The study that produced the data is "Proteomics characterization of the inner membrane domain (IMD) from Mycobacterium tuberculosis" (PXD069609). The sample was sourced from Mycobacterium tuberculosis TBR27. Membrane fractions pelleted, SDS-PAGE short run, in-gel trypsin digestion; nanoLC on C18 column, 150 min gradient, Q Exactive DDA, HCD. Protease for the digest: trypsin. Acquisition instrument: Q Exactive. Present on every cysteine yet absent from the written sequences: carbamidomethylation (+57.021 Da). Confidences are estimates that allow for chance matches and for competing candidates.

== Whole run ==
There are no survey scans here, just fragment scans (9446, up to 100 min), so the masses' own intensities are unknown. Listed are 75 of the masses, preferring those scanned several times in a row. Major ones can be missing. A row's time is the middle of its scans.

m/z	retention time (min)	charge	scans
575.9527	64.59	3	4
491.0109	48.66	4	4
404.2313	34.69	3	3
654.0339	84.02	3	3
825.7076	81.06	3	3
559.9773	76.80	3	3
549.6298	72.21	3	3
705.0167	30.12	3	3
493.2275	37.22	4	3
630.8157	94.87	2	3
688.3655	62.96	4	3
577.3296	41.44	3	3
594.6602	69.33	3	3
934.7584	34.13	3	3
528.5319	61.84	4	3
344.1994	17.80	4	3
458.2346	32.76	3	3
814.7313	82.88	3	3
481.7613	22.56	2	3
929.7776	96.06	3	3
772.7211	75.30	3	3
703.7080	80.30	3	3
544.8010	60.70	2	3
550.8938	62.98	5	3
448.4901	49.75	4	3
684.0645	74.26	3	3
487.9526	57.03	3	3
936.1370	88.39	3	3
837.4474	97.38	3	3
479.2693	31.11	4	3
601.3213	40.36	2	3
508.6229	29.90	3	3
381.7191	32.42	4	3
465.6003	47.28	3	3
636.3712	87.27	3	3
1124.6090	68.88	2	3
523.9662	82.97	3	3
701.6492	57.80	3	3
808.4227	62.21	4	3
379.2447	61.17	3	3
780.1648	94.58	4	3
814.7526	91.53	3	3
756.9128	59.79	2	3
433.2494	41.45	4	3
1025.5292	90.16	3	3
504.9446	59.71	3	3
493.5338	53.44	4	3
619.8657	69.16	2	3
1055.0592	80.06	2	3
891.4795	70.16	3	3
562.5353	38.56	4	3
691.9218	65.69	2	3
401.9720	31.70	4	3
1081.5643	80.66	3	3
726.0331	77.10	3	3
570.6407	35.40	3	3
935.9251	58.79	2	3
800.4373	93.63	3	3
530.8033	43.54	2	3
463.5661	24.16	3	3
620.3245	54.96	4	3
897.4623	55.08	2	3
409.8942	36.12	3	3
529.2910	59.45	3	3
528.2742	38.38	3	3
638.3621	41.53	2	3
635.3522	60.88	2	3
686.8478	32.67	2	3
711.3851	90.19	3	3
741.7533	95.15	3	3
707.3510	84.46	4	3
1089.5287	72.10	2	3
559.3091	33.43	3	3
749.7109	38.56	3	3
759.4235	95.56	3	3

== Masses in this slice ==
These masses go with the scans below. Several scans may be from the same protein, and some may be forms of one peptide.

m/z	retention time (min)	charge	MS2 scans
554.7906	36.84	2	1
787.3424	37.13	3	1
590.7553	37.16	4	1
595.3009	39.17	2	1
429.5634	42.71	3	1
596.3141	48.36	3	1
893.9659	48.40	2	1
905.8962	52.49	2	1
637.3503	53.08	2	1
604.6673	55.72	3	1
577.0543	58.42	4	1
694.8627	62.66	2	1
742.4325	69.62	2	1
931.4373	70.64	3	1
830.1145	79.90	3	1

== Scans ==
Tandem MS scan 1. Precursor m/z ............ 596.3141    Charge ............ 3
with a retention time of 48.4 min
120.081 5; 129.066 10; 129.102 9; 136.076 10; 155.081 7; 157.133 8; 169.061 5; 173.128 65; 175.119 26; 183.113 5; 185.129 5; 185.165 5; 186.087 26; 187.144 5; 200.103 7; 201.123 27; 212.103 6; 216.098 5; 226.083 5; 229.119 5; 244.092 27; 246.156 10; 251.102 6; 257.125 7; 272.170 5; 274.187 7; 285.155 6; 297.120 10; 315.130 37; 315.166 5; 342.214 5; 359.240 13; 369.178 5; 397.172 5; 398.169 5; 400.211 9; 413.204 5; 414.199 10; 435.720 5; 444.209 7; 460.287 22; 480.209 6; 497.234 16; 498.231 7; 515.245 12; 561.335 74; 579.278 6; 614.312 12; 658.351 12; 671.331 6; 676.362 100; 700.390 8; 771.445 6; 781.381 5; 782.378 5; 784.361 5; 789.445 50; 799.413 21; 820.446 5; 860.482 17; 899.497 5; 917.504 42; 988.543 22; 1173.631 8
ID: TVNEAVGQAGALDTTLAR (99%)
Annotation: 129.066 (int. AG) | 157.133 (int. AL-CO) | 173.128 (a2) | 175.119 (y1) | 183.113 (b2-H2O) | 185.129 (int. AL) | 186.087 (int. GQ) | 200.103 (int. QA) | 201.123 (b2) | 216.098 (int. NE-CO) | 226.083 (int. NE-H2O) | 229.119 (int. LD) | 244.092 (int. NE) | 246.156 (y2) | 257.125 (int. GQA) | 285.155 (int. VGQ) | 297.120 (int. NEA-H2O) | 315.130 (int. NEA) | 315.166 (b3) | 342.214 (y3-NH3) | 359.240 (y3) | 414.199 (int. VNEA) | 444.209 (b4) | 460.287 (y4) | 497.234 (b5-H2O) | 498.231 (b5-H2O 13C) | 515.245 (b5) | 561.335 (y5) | 614.312 (b6) | 658.351 (y6-H2O) | 671.331 (b7) | 676.362 (y6) | 781.381 (b8-H2O) | 789.445 (y7) | 860.482 (y8) | 899.497 (y9-H2O) | 917.504 (y9) | 988.543 (y10) | 1173.631 (y12)

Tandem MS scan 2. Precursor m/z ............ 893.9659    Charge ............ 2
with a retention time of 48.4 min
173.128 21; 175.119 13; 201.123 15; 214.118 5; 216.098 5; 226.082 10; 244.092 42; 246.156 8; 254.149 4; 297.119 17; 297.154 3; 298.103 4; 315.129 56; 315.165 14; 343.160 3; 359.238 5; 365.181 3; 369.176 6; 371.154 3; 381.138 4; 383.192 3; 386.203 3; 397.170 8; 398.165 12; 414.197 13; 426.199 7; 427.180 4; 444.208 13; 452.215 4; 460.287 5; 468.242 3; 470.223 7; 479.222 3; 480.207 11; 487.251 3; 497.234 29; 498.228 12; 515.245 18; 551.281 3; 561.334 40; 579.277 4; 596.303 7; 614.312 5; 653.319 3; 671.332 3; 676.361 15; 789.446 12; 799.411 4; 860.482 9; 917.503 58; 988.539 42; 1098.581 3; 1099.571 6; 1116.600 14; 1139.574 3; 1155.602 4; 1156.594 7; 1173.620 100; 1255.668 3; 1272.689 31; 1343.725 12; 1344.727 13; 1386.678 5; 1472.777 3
Same neutral mass as scan 1, in a different charge state and at about the same time. The peaks in common include scan 1's y4, y5, y6, y7, y8, y9, y10 and y12.
ID: TVNEAVGQAGALDTTLAR (99%)
Annotation: 173.128 (a2) | 175.119 (y1) | 201.123 (b2) | 214.118 (int. VN) | 216.098 (int. NE-CO) | 226.082 (int. NE-H2O) | 244.092 (int. NE) | 246.156 (y2) | 297.119 (int. NEA-H2O) | 297.154 (b3-H2O) | 315.129 (int. NEA) | 315.165 (b3) | 343.160 (int. VNE) | 359.238 (y3) | 414.197 (int. VNEA) | 426.199 (b4-H2O) | 427.180 (b4-NH3) | 444.208 (b4) | 460.287 (y4) | 487.251 (a5) | 497.234 (b5-H2O) | 515.245 (b5) | 561.334 (y5) | 596.303 (b6-H2O) | 614.312 (b6) | 653.319 (b7-H2O) | 671.332 (b7) | 676.361 (y6) | 789.446 (y7) | 860.482 (y8) | 917.503 (y9) | 988.539 (y10) | 1098.581 (y11-H2O) | 1099.571 (y11-NH3) | 1116.600 (y11) | 1155.602 (y12-H2O) | 1156.594 (y12-NH3) | 1173.620 (y12) | 1255.668 (y13-NH3) | 1272.689 (y13) | 1343.725 (y14) | 1344.727 (y14 13C) | 1472.777 (y15)

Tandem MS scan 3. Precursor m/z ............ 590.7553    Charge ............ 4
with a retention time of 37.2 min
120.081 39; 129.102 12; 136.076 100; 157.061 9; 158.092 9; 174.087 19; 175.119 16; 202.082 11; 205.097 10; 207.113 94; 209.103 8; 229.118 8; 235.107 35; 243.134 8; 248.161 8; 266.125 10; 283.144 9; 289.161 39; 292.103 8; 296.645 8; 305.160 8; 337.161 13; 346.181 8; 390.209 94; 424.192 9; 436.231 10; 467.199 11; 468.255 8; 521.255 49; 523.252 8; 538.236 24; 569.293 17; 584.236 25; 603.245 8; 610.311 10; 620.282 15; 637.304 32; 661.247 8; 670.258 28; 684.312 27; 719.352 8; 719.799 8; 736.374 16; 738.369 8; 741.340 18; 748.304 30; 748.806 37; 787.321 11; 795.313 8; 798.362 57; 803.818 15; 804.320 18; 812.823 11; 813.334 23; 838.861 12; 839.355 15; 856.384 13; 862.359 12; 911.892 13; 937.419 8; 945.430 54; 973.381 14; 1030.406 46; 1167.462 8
ID: NSGAHAVVEGVGDHGCEYMTGGR (90%)
Annotation: 136.076 (imm(Y)) | 158.092 (y1-NH3) | 174.087 (a2) | 175.119 (y1) | 202.082 (b2) | 209.103 (int. AH) | 229.118 (int. VE) | 266.125 (int. GAH) | 289.161 (y3) | 337.161 (int. GAHA) | 390.209 (y4) | 467.199 (b5) | 538.236 (b6) | 584.236 (y10²⁺) | 620.282 (b7-NH3) | 637.304 (b7) | 670.258 (y12²⁺) | 684.312 (y6) | 719.352 (b8-NH3) | 719.799 (y13²⁺) | 736.374 (b8) | 748.304 (y14²⁺) | 748.806 (y14²⁺ 13C) | 803.818 (y15-H2O²⁺) | 804.320 (y15-NH3²⁺) | 812.823 (y15²⁺) | 838.861 (b17²⁺) | 839.355 (b17²⁺ 13C) | 862.359 (y16²⁺) | 911.892 (y17²⁺) | 973.381 (y8) | 1030.406 (y9) | 1167.462 (y10)
Apparently also in the isolation window: AYFGGDTGYTK, 2+, precursor 590.27. Ions: 235.107 (b2) | 248.161 (y2) | 569.293 (y5) | 741.340 (y7) | 798.362 (y8) | 945.430 (y9)

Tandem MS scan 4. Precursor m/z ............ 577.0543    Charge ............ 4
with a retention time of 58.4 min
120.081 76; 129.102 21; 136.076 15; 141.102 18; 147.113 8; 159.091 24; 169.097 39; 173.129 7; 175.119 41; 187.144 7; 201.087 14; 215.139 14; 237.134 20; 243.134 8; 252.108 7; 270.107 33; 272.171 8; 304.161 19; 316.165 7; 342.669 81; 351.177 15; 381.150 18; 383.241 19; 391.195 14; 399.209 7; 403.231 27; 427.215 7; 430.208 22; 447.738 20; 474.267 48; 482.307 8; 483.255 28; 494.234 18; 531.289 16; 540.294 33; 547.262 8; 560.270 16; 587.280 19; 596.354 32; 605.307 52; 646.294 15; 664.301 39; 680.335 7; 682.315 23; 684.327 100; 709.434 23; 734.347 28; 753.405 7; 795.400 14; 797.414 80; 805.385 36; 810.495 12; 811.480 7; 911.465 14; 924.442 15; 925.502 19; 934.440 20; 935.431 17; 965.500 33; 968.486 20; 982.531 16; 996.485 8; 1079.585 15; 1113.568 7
ID: PSLRDDIPAFNPGDTINVHVK (90%)
Annotation: 120.081 (imm(F)) | 129.102 (y1-H2O) | 141.102 (int. PA-CO) | 147.113 (y1) | 169.097 (int. PA) | 187.144 (int. TI-CO) | 215.139 (int. TI) | 237.134 (int. VH) | 270.107 (int. PGD) | 316.165 (int. PAF) | 342.669 (b6²⁺) | 351.177 (int. NVH) | 383.241 (y3) | 399.209 (b7²⁺) | 430.208 (int. PAFN) | 447.738 (b8²⁺) | 482.307 (y4) | 483.255 (b9²⁺) | 531.289 (y10-H2O²⁺) | 540.294 (y10²⁺) | 596.354 (y5) | 684.327 (b6) | 709.434 (y6) | 797.414 (b7) | 925.502 (y8) | 965.500 (b9) | 982.531 (y9) | 1079.585 (y10)
Apparently also in the isolation window: HNELSTLEAEMAVER, 3+, precursor 576.95. Ions: 175.119 (y1) | 252.108 (b2) | 304.161 (y2) | 381.150 (b3) | 403.231 (y3) | 474.267 (y4) | 494.234 (b4) | 605.307 (y5) | 682.315 (b6) | 734.347 (y6) | 795.400 (b7) | 805.385 (y7) | 924.442 (b8) | 934.440 (y8)

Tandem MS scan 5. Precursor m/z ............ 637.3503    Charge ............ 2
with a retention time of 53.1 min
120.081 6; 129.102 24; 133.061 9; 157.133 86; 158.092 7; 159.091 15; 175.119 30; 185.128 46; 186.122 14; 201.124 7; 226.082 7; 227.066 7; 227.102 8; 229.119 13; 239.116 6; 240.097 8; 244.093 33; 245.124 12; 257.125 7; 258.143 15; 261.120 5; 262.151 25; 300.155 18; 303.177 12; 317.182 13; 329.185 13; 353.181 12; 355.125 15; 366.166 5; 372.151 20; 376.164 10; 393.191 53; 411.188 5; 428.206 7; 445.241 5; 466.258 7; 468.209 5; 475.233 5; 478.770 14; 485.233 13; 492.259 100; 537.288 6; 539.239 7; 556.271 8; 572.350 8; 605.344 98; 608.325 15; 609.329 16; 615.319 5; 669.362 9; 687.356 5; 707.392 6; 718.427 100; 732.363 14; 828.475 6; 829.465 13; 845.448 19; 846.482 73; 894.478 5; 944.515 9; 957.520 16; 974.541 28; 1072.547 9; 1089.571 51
ID: ALDQQLIVMSR (99%)
Annotation: 157.133 (a2) | 158.092 (y1-NH3) | 175.119 (y1) | 185.128 (b2) | 201.124 (int. LD-CO) | 229.119 (int. LD) | 244.093 (int. DQ) | 245.124 (y2-NH3) | 257.125 (int. QQ) | 262.151 (y2) | 300.155 (b3) | 303.177 (y5²⁺) | 372.151 (int. DQQ) | 376.164 (y3-NH3) | 393.191 (y3) | 411.188 (b4-NH3) | 475.233 (y4-NH3) | 478.770 (y8-H2O²⁺) | 485.233 (int. LDQQ) | 492.259 (y4) | 556.271 (b5) | 605.344 (y5) | 669.362 (b6) | 718.427 (y6) | 828.475 (y7-H2O) | 829.465 (y7-NH3) | 846.482 (y7) | 957.520 (y8-NH3) | 974.541 (y8) | 1072.547 (y9-NH3) | 1089.571 (y9)

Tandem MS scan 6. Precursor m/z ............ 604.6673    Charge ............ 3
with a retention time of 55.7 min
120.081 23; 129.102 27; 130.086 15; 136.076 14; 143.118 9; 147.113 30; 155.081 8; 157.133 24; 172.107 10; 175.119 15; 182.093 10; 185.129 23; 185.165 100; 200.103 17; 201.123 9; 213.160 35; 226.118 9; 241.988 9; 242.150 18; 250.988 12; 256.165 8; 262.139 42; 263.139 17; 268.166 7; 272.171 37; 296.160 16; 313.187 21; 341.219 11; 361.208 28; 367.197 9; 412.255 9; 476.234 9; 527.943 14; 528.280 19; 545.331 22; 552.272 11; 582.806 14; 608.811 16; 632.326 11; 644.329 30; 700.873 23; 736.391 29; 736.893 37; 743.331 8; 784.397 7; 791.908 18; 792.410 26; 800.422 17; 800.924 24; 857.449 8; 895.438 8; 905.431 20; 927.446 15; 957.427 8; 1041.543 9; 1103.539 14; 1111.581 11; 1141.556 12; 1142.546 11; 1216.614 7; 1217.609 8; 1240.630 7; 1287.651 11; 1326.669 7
ID: VLQAIALAERDGVDVDK (99%)
Annotation: 129.102 (y1-H2O) | 130.086 (y1-NH3) | 147.113 (y1) | 157.133 (int. AI-CO) | 172.107 (int. QA-CO) | 185.129 (int. AI) | 185.165 (a2) | 200.103 (int. QA) | 213.160 (b2) | 242.150 (int. LQ) | 256.165 (int. AIA) | 262.139 (y2) | 263.139 (y2 13C) | 313.187 (int. LQA) | 341.219 (b3) | 361.208 (y3) | 412.255 (b4) | 476.234 (y4) | 552.272 (y10²⁺) | 608.811 (y11²⁺) | 632.326 (y6) | 644.329 (y12²⁺) | 700.873 (y13²⁺) | 736.391 (y14²⁺) | 736.893 (y14²⁺ 13C) | 791.908 (y15-NH3²⁺) | 792.410 (y15-NH3²⁺ 13C) | 800.422 (y15²⁺) | 800.924 (y15²⁺ 13C) | 1103.539 (y10) | 1216.614 (y11) | 1217.609 (y11 13C) | 1287.651 (y12)

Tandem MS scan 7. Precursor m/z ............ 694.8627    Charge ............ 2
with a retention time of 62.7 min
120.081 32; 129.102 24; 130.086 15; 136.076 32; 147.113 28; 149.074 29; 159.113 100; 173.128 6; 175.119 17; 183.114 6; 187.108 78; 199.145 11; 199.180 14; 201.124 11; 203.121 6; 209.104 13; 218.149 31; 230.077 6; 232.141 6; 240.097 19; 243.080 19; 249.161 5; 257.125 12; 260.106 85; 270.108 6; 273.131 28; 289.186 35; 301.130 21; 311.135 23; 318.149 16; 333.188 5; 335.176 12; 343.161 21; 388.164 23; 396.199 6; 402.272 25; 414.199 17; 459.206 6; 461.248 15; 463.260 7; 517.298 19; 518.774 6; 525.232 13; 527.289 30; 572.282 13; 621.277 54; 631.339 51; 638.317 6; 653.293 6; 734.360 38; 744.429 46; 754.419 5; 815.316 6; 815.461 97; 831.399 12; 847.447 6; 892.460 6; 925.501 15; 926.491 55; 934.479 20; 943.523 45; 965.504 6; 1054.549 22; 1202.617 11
ID: SVMQQALNDLAAK (99%)
Annotation: 129.102 (y1-H2O) | 130.086 (y1-NH3) | 147.113 (y1) | 159.113 (a2) | 187.108 (b2) | 201.124 (y2-NH3) | 218.149 (y2) | 230.077 (int. ND) | 257.125 (int. QQ) | 260.106 (int. MQ) | 289.186 (y3) | 318.149 (b3) | 343.161 (int. LND) | 388.164 (int. MQQ) | 402.272 (y4) | 414.199 (int. ALND) | 459.206 (int. MQQA) | 463.260 (y9-H2O²⁺) | 517.298 (y5) | 527.289 (y10-H2O²⁺) | 631.339 (y6) | 744.429 (y7) | 815.461 (y8) | 925.501 (y9-H2O) | 926.491 (y9-NH3) | 943.523 (y9) | 1054.549 (y10-NH3) | 1202.617 (y11)

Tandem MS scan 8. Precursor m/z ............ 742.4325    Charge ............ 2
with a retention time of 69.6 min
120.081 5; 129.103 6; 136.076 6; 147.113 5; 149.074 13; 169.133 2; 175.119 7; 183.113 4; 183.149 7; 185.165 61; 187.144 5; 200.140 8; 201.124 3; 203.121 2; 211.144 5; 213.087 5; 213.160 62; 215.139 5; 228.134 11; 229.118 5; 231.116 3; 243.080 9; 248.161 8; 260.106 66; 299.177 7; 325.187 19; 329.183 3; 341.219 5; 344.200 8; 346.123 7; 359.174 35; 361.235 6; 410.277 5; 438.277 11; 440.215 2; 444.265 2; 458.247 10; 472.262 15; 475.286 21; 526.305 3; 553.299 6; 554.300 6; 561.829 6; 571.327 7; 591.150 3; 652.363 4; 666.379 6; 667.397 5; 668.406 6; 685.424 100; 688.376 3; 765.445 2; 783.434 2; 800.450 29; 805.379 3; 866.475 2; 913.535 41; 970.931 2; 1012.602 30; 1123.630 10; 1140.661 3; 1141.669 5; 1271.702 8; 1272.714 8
ID: IVMQVLDPINLTK (99%)
Annotation: 129.103 (y1-H2O) | 147.113 (y1) | 183.149 (int. PI-CO) | 185.165 (a2) | 187.144 (int. LT-CO) | 200.140 (int. QV-CO) | 201.124 (int. LD-CO) | 203.121 (int. VM-CO) | 211.144 (int. PI) | 213.087 (int. DP) | 213.160 (b2) | 215.139 (int. LT) | 228.134 (int. QV) | 229.118 (int. LD) | 231.116 (int. VM) | 248.161 (y2) | 260.106 (int. MQ) | 325.187 (int. PIN) | 329.183 (int. NLT) | 341.219 (int. QVL) | 344.200 (b3) | 359.174 (int. VMQ) | 438.277 (int. PINL) | 440.215 (int. DPIN) | 444.265 (a4) | 458.247 (int. VMQV) | 472.262 (b4) | 475.286 (y4) | 554.300 (b5-NH3) | 561.829 (y10-H2O²⁺) | 571.327 (b5) | 685.424 (y6) | 800.450 (y7) | 913.535 (y8) | 1012.602 (y9) | 1140.661 (y10) | 1271.702 (y11) | 1272.714 (y11 13C)

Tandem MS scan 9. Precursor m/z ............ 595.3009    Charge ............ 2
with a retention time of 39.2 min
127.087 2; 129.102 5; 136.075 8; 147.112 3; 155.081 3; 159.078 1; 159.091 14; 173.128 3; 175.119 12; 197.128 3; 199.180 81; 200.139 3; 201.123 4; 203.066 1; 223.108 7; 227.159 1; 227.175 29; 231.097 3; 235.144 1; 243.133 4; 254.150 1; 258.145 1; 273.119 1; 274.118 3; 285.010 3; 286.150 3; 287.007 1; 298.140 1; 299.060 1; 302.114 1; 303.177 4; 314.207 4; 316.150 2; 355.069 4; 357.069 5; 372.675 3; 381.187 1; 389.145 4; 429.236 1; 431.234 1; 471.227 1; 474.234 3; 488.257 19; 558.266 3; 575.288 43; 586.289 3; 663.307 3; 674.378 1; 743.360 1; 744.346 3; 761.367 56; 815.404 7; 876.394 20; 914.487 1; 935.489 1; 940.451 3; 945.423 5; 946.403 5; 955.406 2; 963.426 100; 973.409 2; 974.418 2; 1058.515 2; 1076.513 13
ID: ILSDWSGQQR (99%)
Annotation: 159.091 (imm(W)) | 173.128 (int. LS-CO) | 175.119 (y1) | 199.180 (a2) | 201.123 (int. LS) | 203.066 (int. SD) | 227.175 (b2) | 273.119 (int. SGQ) | 274.118 (int. WS) | 286.150 (y2-NH3) | 298.140 (int. LSD-H2O) | 302.114 (int. DW) | 303.177 (y2) | 314.207 (b3) | 316.150 (int. LSD) | 372.675 (y6-NH3²⁺) | 381.187 (y6²⁺) | 389.145 (int. SDW) | 429.236 (b4) | 431.234 (y3) | 471.227 (y4-NH3) | 488.257 (y4) | 558.266 (y5-NH3) | 575.288 (y5) | 586.289 (precursor-H2O²⁺) | 743.360 (y6-H2O) | 744.346 (y6-NH3) | 761.367 (y6) | 876.394 (y7) | 945.423 (y8-H2O) | 946.403 (y8-NH3) | 963.426 (y8) | 1076.513 (y9)

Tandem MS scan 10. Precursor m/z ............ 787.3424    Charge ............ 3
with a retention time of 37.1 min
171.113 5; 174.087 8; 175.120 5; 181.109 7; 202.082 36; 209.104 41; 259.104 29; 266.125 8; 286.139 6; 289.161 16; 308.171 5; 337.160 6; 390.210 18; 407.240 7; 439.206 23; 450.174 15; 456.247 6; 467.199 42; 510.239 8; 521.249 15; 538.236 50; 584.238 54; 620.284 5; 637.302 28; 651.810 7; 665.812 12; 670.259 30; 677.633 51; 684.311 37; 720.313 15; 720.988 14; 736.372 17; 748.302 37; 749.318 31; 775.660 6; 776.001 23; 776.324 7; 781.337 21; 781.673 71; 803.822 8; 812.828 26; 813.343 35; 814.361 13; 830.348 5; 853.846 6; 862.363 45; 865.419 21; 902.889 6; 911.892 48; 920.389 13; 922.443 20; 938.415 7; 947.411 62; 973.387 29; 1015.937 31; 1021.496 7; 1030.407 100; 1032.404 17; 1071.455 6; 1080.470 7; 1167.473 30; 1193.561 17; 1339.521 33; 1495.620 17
Same neutral mass as scan 3, in a different charge state and at about the same time. Shared peaks include scan 3's y9, y10, y10²⁺, y12²⁺, y14²⁺, y15²⁺, y16²⁺ and y17²⁺.
ID: NSGAHAVVEGVGDHGCEYMTGGR (99%)
Annotation: 171.113 (int. AV) | 174.087 (a2) | 175.120 (y1) | 181.109 (int. AH-CO) | 202.082 (b2) | 209.104 (int. AH) | 259.104 (b3) | 266.125 (int. GAH) | 286.139 (int. VEG) | 289.161 (y3) | 308.171 (int. HAV) | 337.160 (int. GAHA) | 390.210 (y4) | 407.240 (int. HAVV) | 439.206 (a5) | 450.174 (b5-NH3) | 467.199 (b5) | 510.239 (a6) | 521.249 (y5) | 538.236 (b6) | 584.238 (y10²⁺) | 620.284 (b7-NH3) | 637.302 (b7) | 665.812 (b14²⁺) | 670.259 (y12²⁺) | 684.311 (y6) | 720.313 (y21³⁺) | 736.372 (b8) | 748.302 (y14²⁺) | 749.318 (y22³⁺) | 781.337 (precursor-H2O³⁺) | 781.673 (precursor-NH3³⁺) | 803.822 (y15-H2O²⁺) | 812.828 (y15²⁺) | 813.343 (y7) | 830.348 (b17-NH3²⁺) | 853.846 (y16-NH3²⁺) | 862.363 (y16²⁺) | 865.419 (b9) | 902.889 (y17-H2O²⁺) | 911.892 (y17²⁺) | 920.389 (b18²⁺) | 922.443 (b10) | 938.415 (y18-H2O²⁺) | 947.411 (y18²⁺) | 973.387 (y8) | 1015.937 (y19²⁺) | 1021.496 (b11) | 1030.407 (y9) | 1071.455 (y21-NH3²⁺) | 1167.473 (y10) | 1193.561 (b13) | 1339.521 (y12) | 1495.620 (y14)

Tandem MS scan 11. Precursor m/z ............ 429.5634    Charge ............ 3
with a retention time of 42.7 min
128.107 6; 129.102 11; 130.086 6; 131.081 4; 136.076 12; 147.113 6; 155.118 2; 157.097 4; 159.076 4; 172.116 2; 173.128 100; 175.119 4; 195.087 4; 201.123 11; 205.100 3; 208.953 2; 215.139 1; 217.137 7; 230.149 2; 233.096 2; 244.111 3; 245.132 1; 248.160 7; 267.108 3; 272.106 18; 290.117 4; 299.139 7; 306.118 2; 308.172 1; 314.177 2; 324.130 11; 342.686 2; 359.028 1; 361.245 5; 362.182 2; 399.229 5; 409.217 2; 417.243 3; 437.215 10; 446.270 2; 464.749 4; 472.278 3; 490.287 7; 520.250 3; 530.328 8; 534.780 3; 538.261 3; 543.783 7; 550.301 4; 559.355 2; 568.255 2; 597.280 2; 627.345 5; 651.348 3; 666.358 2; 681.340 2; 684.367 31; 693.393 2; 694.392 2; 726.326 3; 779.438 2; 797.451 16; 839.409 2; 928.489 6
ID: TVGTMLGHELTK (99%)
Annotation: 129.102 (y1-H2O) | 130.086 (y1-NH3) | 131.081 (int. GT-CO) | 147.113 (y1) | 157.097 (int. VG) | 159.076 (int. GT) | 173.128 (a2) | 195.087 (int. GH) | 201.123 (b2) | 205.100 (int. TM-CO) | 215.139 (int. LT) | 217.137 (int. ML-CO) | 230.149 (a3) | 233.096 (int. TM) | 245.132 (int. ML) | 248.160 (y2) | 267.108 (int. HE) | 272.106 (int. GTM-H2O) | 290.117 (int. GTM) | 306.118 (int. GHE-H2O) | 308.172 (int. LGH) | 314.177 (y5²⁺) | 324.130 (int. GHE) | 342.686 (y6²⁺) | 361.245 (y3) | 399.229 (y7²⁺) | 437.215 (int. LGHE) | 464.749 (y8²⁺) | 472.278 (y4-H2O) | 490.287 (y4) | 534.780 (y10-H2O²⁺) | 543.783 (y10²⁺) | 627.345 (y5) | 666.358 (y6-H2O) | 684.367 (y6) | 779.438 (y7-H2O) | 797.451 (y7) | 928.489 (y8)

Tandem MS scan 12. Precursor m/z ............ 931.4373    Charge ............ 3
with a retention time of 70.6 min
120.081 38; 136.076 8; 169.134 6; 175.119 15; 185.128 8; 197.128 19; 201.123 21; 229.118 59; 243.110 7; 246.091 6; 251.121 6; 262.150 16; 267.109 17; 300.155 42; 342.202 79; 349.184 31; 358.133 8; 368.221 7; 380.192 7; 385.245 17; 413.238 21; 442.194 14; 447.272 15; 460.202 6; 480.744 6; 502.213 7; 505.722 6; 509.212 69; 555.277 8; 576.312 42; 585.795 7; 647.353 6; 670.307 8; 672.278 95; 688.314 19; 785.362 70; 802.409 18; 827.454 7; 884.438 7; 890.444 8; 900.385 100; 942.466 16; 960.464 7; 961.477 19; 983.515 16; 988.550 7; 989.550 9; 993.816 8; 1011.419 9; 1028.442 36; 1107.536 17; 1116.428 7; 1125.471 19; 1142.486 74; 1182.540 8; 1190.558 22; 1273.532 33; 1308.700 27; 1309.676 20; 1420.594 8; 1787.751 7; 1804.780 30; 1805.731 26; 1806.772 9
ID: LDLAPVLHEPESAFMNQDLYCSSR (99%)
Annotation: 120.081 (imm(F)) | 136.076 (imm(Y)) | 169.134 (int. PV-CO) | 175.119 (y1) | 185.128 (int. LA) | 197.128 (int. PV) | 201.123 (a2) | 229.118 (b2) | 243.110 (int. NQ) | 246.091 (int. MN) | 262.150 (y2) | 267.109 (int. HE) | 300.155 (int. DLA) | 342.202 (b3) | 349.184 (y3) | 358.133 (int. NQD) | 380.192 (int. LHE) | 385.245 (a4) | 413.238 (b4) | 447.272 (int. PVLH) | 505.722 (y8-H2O²⁺) | 509.212 (y4) | 576.312 (int. PVLHE) | 672.278 (y5) | 785.362 (y6) | 900.385 (y7) | 988.550 (b9) | 1011.419 (y8-NH3) | 1028.442 (y8) | 1125.471 (y9-NH3) | 1142.486 (y9) | 1273.532 (y10) | 1420.594 (y11) | 1787.751 (y15-NH3) | 1804.780 (y15)

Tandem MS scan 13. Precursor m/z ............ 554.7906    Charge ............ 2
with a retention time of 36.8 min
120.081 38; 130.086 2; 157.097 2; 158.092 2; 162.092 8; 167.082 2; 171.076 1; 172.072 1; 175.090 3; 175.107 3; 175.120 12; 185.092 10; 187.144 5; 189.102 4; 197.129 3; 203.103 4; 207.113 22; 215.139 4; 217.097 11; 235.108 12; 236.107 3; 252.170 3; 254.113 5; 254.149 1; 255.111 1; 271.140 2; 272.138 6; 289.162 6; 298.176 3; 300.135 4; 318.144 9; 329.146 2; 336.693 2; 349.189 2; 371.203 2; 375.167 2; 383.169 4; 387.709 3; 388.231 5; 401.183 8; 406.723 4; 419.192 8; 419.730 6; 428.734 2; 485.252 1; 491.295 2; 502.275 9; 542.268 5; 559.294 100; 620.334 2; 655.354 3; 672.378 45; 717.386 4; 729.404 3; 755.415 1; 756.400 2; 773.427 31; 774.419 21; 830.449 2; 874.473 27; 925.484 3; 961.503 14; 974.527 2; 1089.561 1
ID: FSTTIGNVNR (99%)
Annotation: 120.081 (imm(F)) | 158.092 (y1-NH3) | 172.072 (int. GN) | 175.107 (int. TT-CO) | 175.120 (y1) | 185.092 (int. TT-H2O) | 187.144 (int. TI-CO) | 197.129 (int. TI-H2O) | 203.103 (int. TT) | 207.113 (a2) | 215.139 (int. TI) | 217.097 (b2-H2O) | 235.108 (b2) | 236.107 (b2 13C) | 271.140 (int. GNV) | 272.138 (y2-NH3) | 289.162 (y2) | 318.144 (b3-H2O) | 336.693 (y6²⁺) | 371.203 (y3-NH3) | 388.231 (y3) | 419.192 (b4-H2O) | 428.734 (y8-H2O²⁺) | 485.252 (y4-NH3) | 502.275 (y4) | 542.268 (y5-NH3) | 559.294 (y5) | 655.354 (y6-NH3) | 672.378 (y6) | 755.415 (y7-H2O) | 756.400 (y7-NH3) | 773.427 (y7) | 774.419 (y7 13C) | 874.473 (y8) | 961.503 (y9)

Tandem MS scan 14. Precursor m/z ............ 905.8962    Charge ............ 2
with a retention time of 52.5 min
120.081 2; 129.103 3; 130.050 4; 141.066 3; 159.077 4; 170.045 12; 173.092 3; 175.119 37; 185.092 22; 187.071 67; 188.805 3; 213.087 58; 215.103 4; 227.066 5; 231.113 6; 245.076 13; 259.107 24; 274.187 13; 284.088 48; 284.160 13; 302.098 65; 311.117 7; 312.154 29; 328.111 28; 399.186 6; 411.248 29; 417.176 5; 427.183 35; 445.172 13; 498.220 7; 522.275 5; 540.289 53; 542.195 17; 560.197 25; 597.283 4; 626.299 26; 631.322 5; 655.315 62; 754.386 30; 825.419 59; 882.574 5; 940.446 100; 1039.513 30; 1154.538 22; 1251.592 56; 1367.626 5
ID: (-17.03)-QFGEDPDVDAVDEHVR (99%)
Annotation: 120.081 (imm(F)) | 159.077 (int. GE-CO) | 175.119 (y1) | 185.092 (int. DP-CO) | 187.071 (int. GE) | 213.087 (int. DP) | 215.103 (int. DV) | 227.066 (int. ED-H2O) | 231.113 (a2) | 245.076 (int. ED) | 259.107 (b2) | 274.187 (y2) | 284.088 (int. GED-H2O) | 302.098 (int. GED) | 312.154 (int. PDV) | 328.111 (int. DPD) | 411.248 (y3) | 417.176 (a4) | 427.183 (int. DPDV) | 445.172 (b4) | 498.220 (int. PDVDA) | 522.275 (y4-H2O) | 540.289 (y4) | 560.197 (b5) | 597.283 (int. PDVDAV) | 626.299 (y11²⁺) | 655.315 (y5) | 754.386 (y6) | 825.419 (y7) | 940.446 (y8) | 1039.513 (y9) | 1154.538 (y10) | 1251.592 (y11)

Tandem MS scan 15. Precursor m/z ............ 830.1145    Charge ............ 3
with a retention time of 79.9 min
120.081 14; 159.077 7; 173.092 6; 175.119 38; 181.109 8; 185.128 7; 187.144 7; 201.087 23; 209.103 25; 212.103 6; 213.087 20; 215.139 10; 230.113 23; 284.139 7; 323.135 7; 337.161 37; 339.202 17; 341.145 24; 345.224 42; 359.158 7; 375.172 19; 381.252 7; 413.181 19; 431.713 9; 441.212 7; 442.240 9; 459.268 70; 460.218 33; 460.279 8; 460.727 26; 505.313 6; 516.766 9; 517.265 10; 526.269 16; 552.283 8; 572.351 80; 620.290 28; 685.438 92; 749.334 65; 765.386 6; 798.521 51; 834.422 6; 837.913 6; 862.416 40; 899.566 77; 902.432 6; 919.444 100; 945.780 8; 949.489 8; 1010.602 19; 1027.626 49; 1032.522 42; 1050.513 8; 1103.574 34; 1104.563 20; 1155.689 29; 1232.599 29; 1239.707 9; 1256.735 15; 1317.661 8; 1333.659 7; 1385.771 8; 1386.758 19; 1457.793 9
ID: HAGAPWELGLAETQQTLLLNGLR (99%)
Annotation: 173.092 (int. AE-CO) | 175.119 (y1) | 181.109 (a2) | 185.128 (int. LA) | 187.144 (int. TL-CO) | 201.087 (int. AE) | 209.103 (b2) | 212.103 (int. TQ-H2O) | 215.139 (int. TL) | 230.113 (int. TQ) | 284.139 (int. PW) | 337.161 (b4) | 341.145 (int. ETQ-H2O) | 345.224 (y3) | 359.158 (int. ETQ) | 375.172 (b7²⁺) | 413.181 (int. PWE) | 431.713 (b8²⁺) | 442.240 (y4-NH3) | 459.268 (y4) | 460.218 (b9²⁺) | 460.279 (y4 13C) | 460.727 (b9²⁺ 13C) | 505.313 (y9-H2O²⁺) | 516.766 (b10²⁺) | 517.265 (b10²⁺ 13C) | 526.269 (int. PWEL) | 552.283 (b11²⁺) | 572.351 (y5) | 620.290 (b6) | 685.438 (y6) | 749.334 (b7) | 798.521 (y7) | 834.422 (a8) | 862.416 (b8) | 899.566 (y8) | 919.444 (b9) | 1010.602 (y9-NH3) | 1027.626 (y9) | 1032.522 (b10) | 1103.574 (b11) | 1104.563 (b11 13C) | 1155.689 (y10) | 1232.599 (b12) | 1239.707 (y11-NH3) | 1256.735 (y11) | 1333.659 (b13) | 1385.771 (y12)

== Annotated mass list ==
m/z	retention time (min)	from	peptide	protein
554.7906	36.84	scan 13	FSTTIGNVNR	gltB
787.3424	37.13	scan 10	NSGAHAVVEGVGDHGCEYMTGGR	gltB
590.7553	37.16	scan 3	NSGAHAVVEGVGDHGCEYMTGGR	gltB
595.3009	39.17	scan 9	ILSDWSGQQR	gltB
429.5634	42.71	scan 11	TVGTMLGHELTK	gltB
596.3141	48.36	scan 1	TVNEAVGQAGALDTTLAR	gltB
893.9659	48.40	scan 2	TVNEAVGQAGALDTTLAR	gltB
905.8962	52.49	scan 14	(-17.03)-QFGEDPDVDAVDEHVR	Acyltransferase (A0A0U0RV13)
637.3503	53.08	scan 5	ALDQQLIVMSR	gltB
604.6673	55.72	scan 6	VLQAIALAERDGVDVDK	gltB
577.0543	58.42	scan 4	PSLRDDIPAFNPGDTINVHVK	-
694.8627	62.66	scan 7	SVMQQALNDLAAK	Acyltransferase (A0A0U0RV13)
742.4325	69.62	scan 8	IVMQVLDPINLTK	Acyltransferase (A0A0U0RV13)
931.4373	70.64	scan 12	LDLAPVLHEPESAFMNQDLYCSSR	gltB
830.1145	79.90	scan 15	HAGAPWELGLAETQQTLLLNGLR	gltB

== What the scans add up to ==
- Scans 1, 2, 3, 5, 6, 9, 10, 11, 12, 13 and 15: 9 peptides of Glutamate synthase [NADPH] large chain (gltB, P96218). These scans cover residues 1074-1096, 1191-1208, 1216-1239, 1247-1257, 1268-1289, 1389-1411, 1481-1490 and 1503-1519 of its 1527 residues.
- Scans 7, 8 and 14: 3 peptides of Acyltransferase (ERS007703_03262, A0A0U0RV13). These scans cover residues 228-269 of its 276 residues.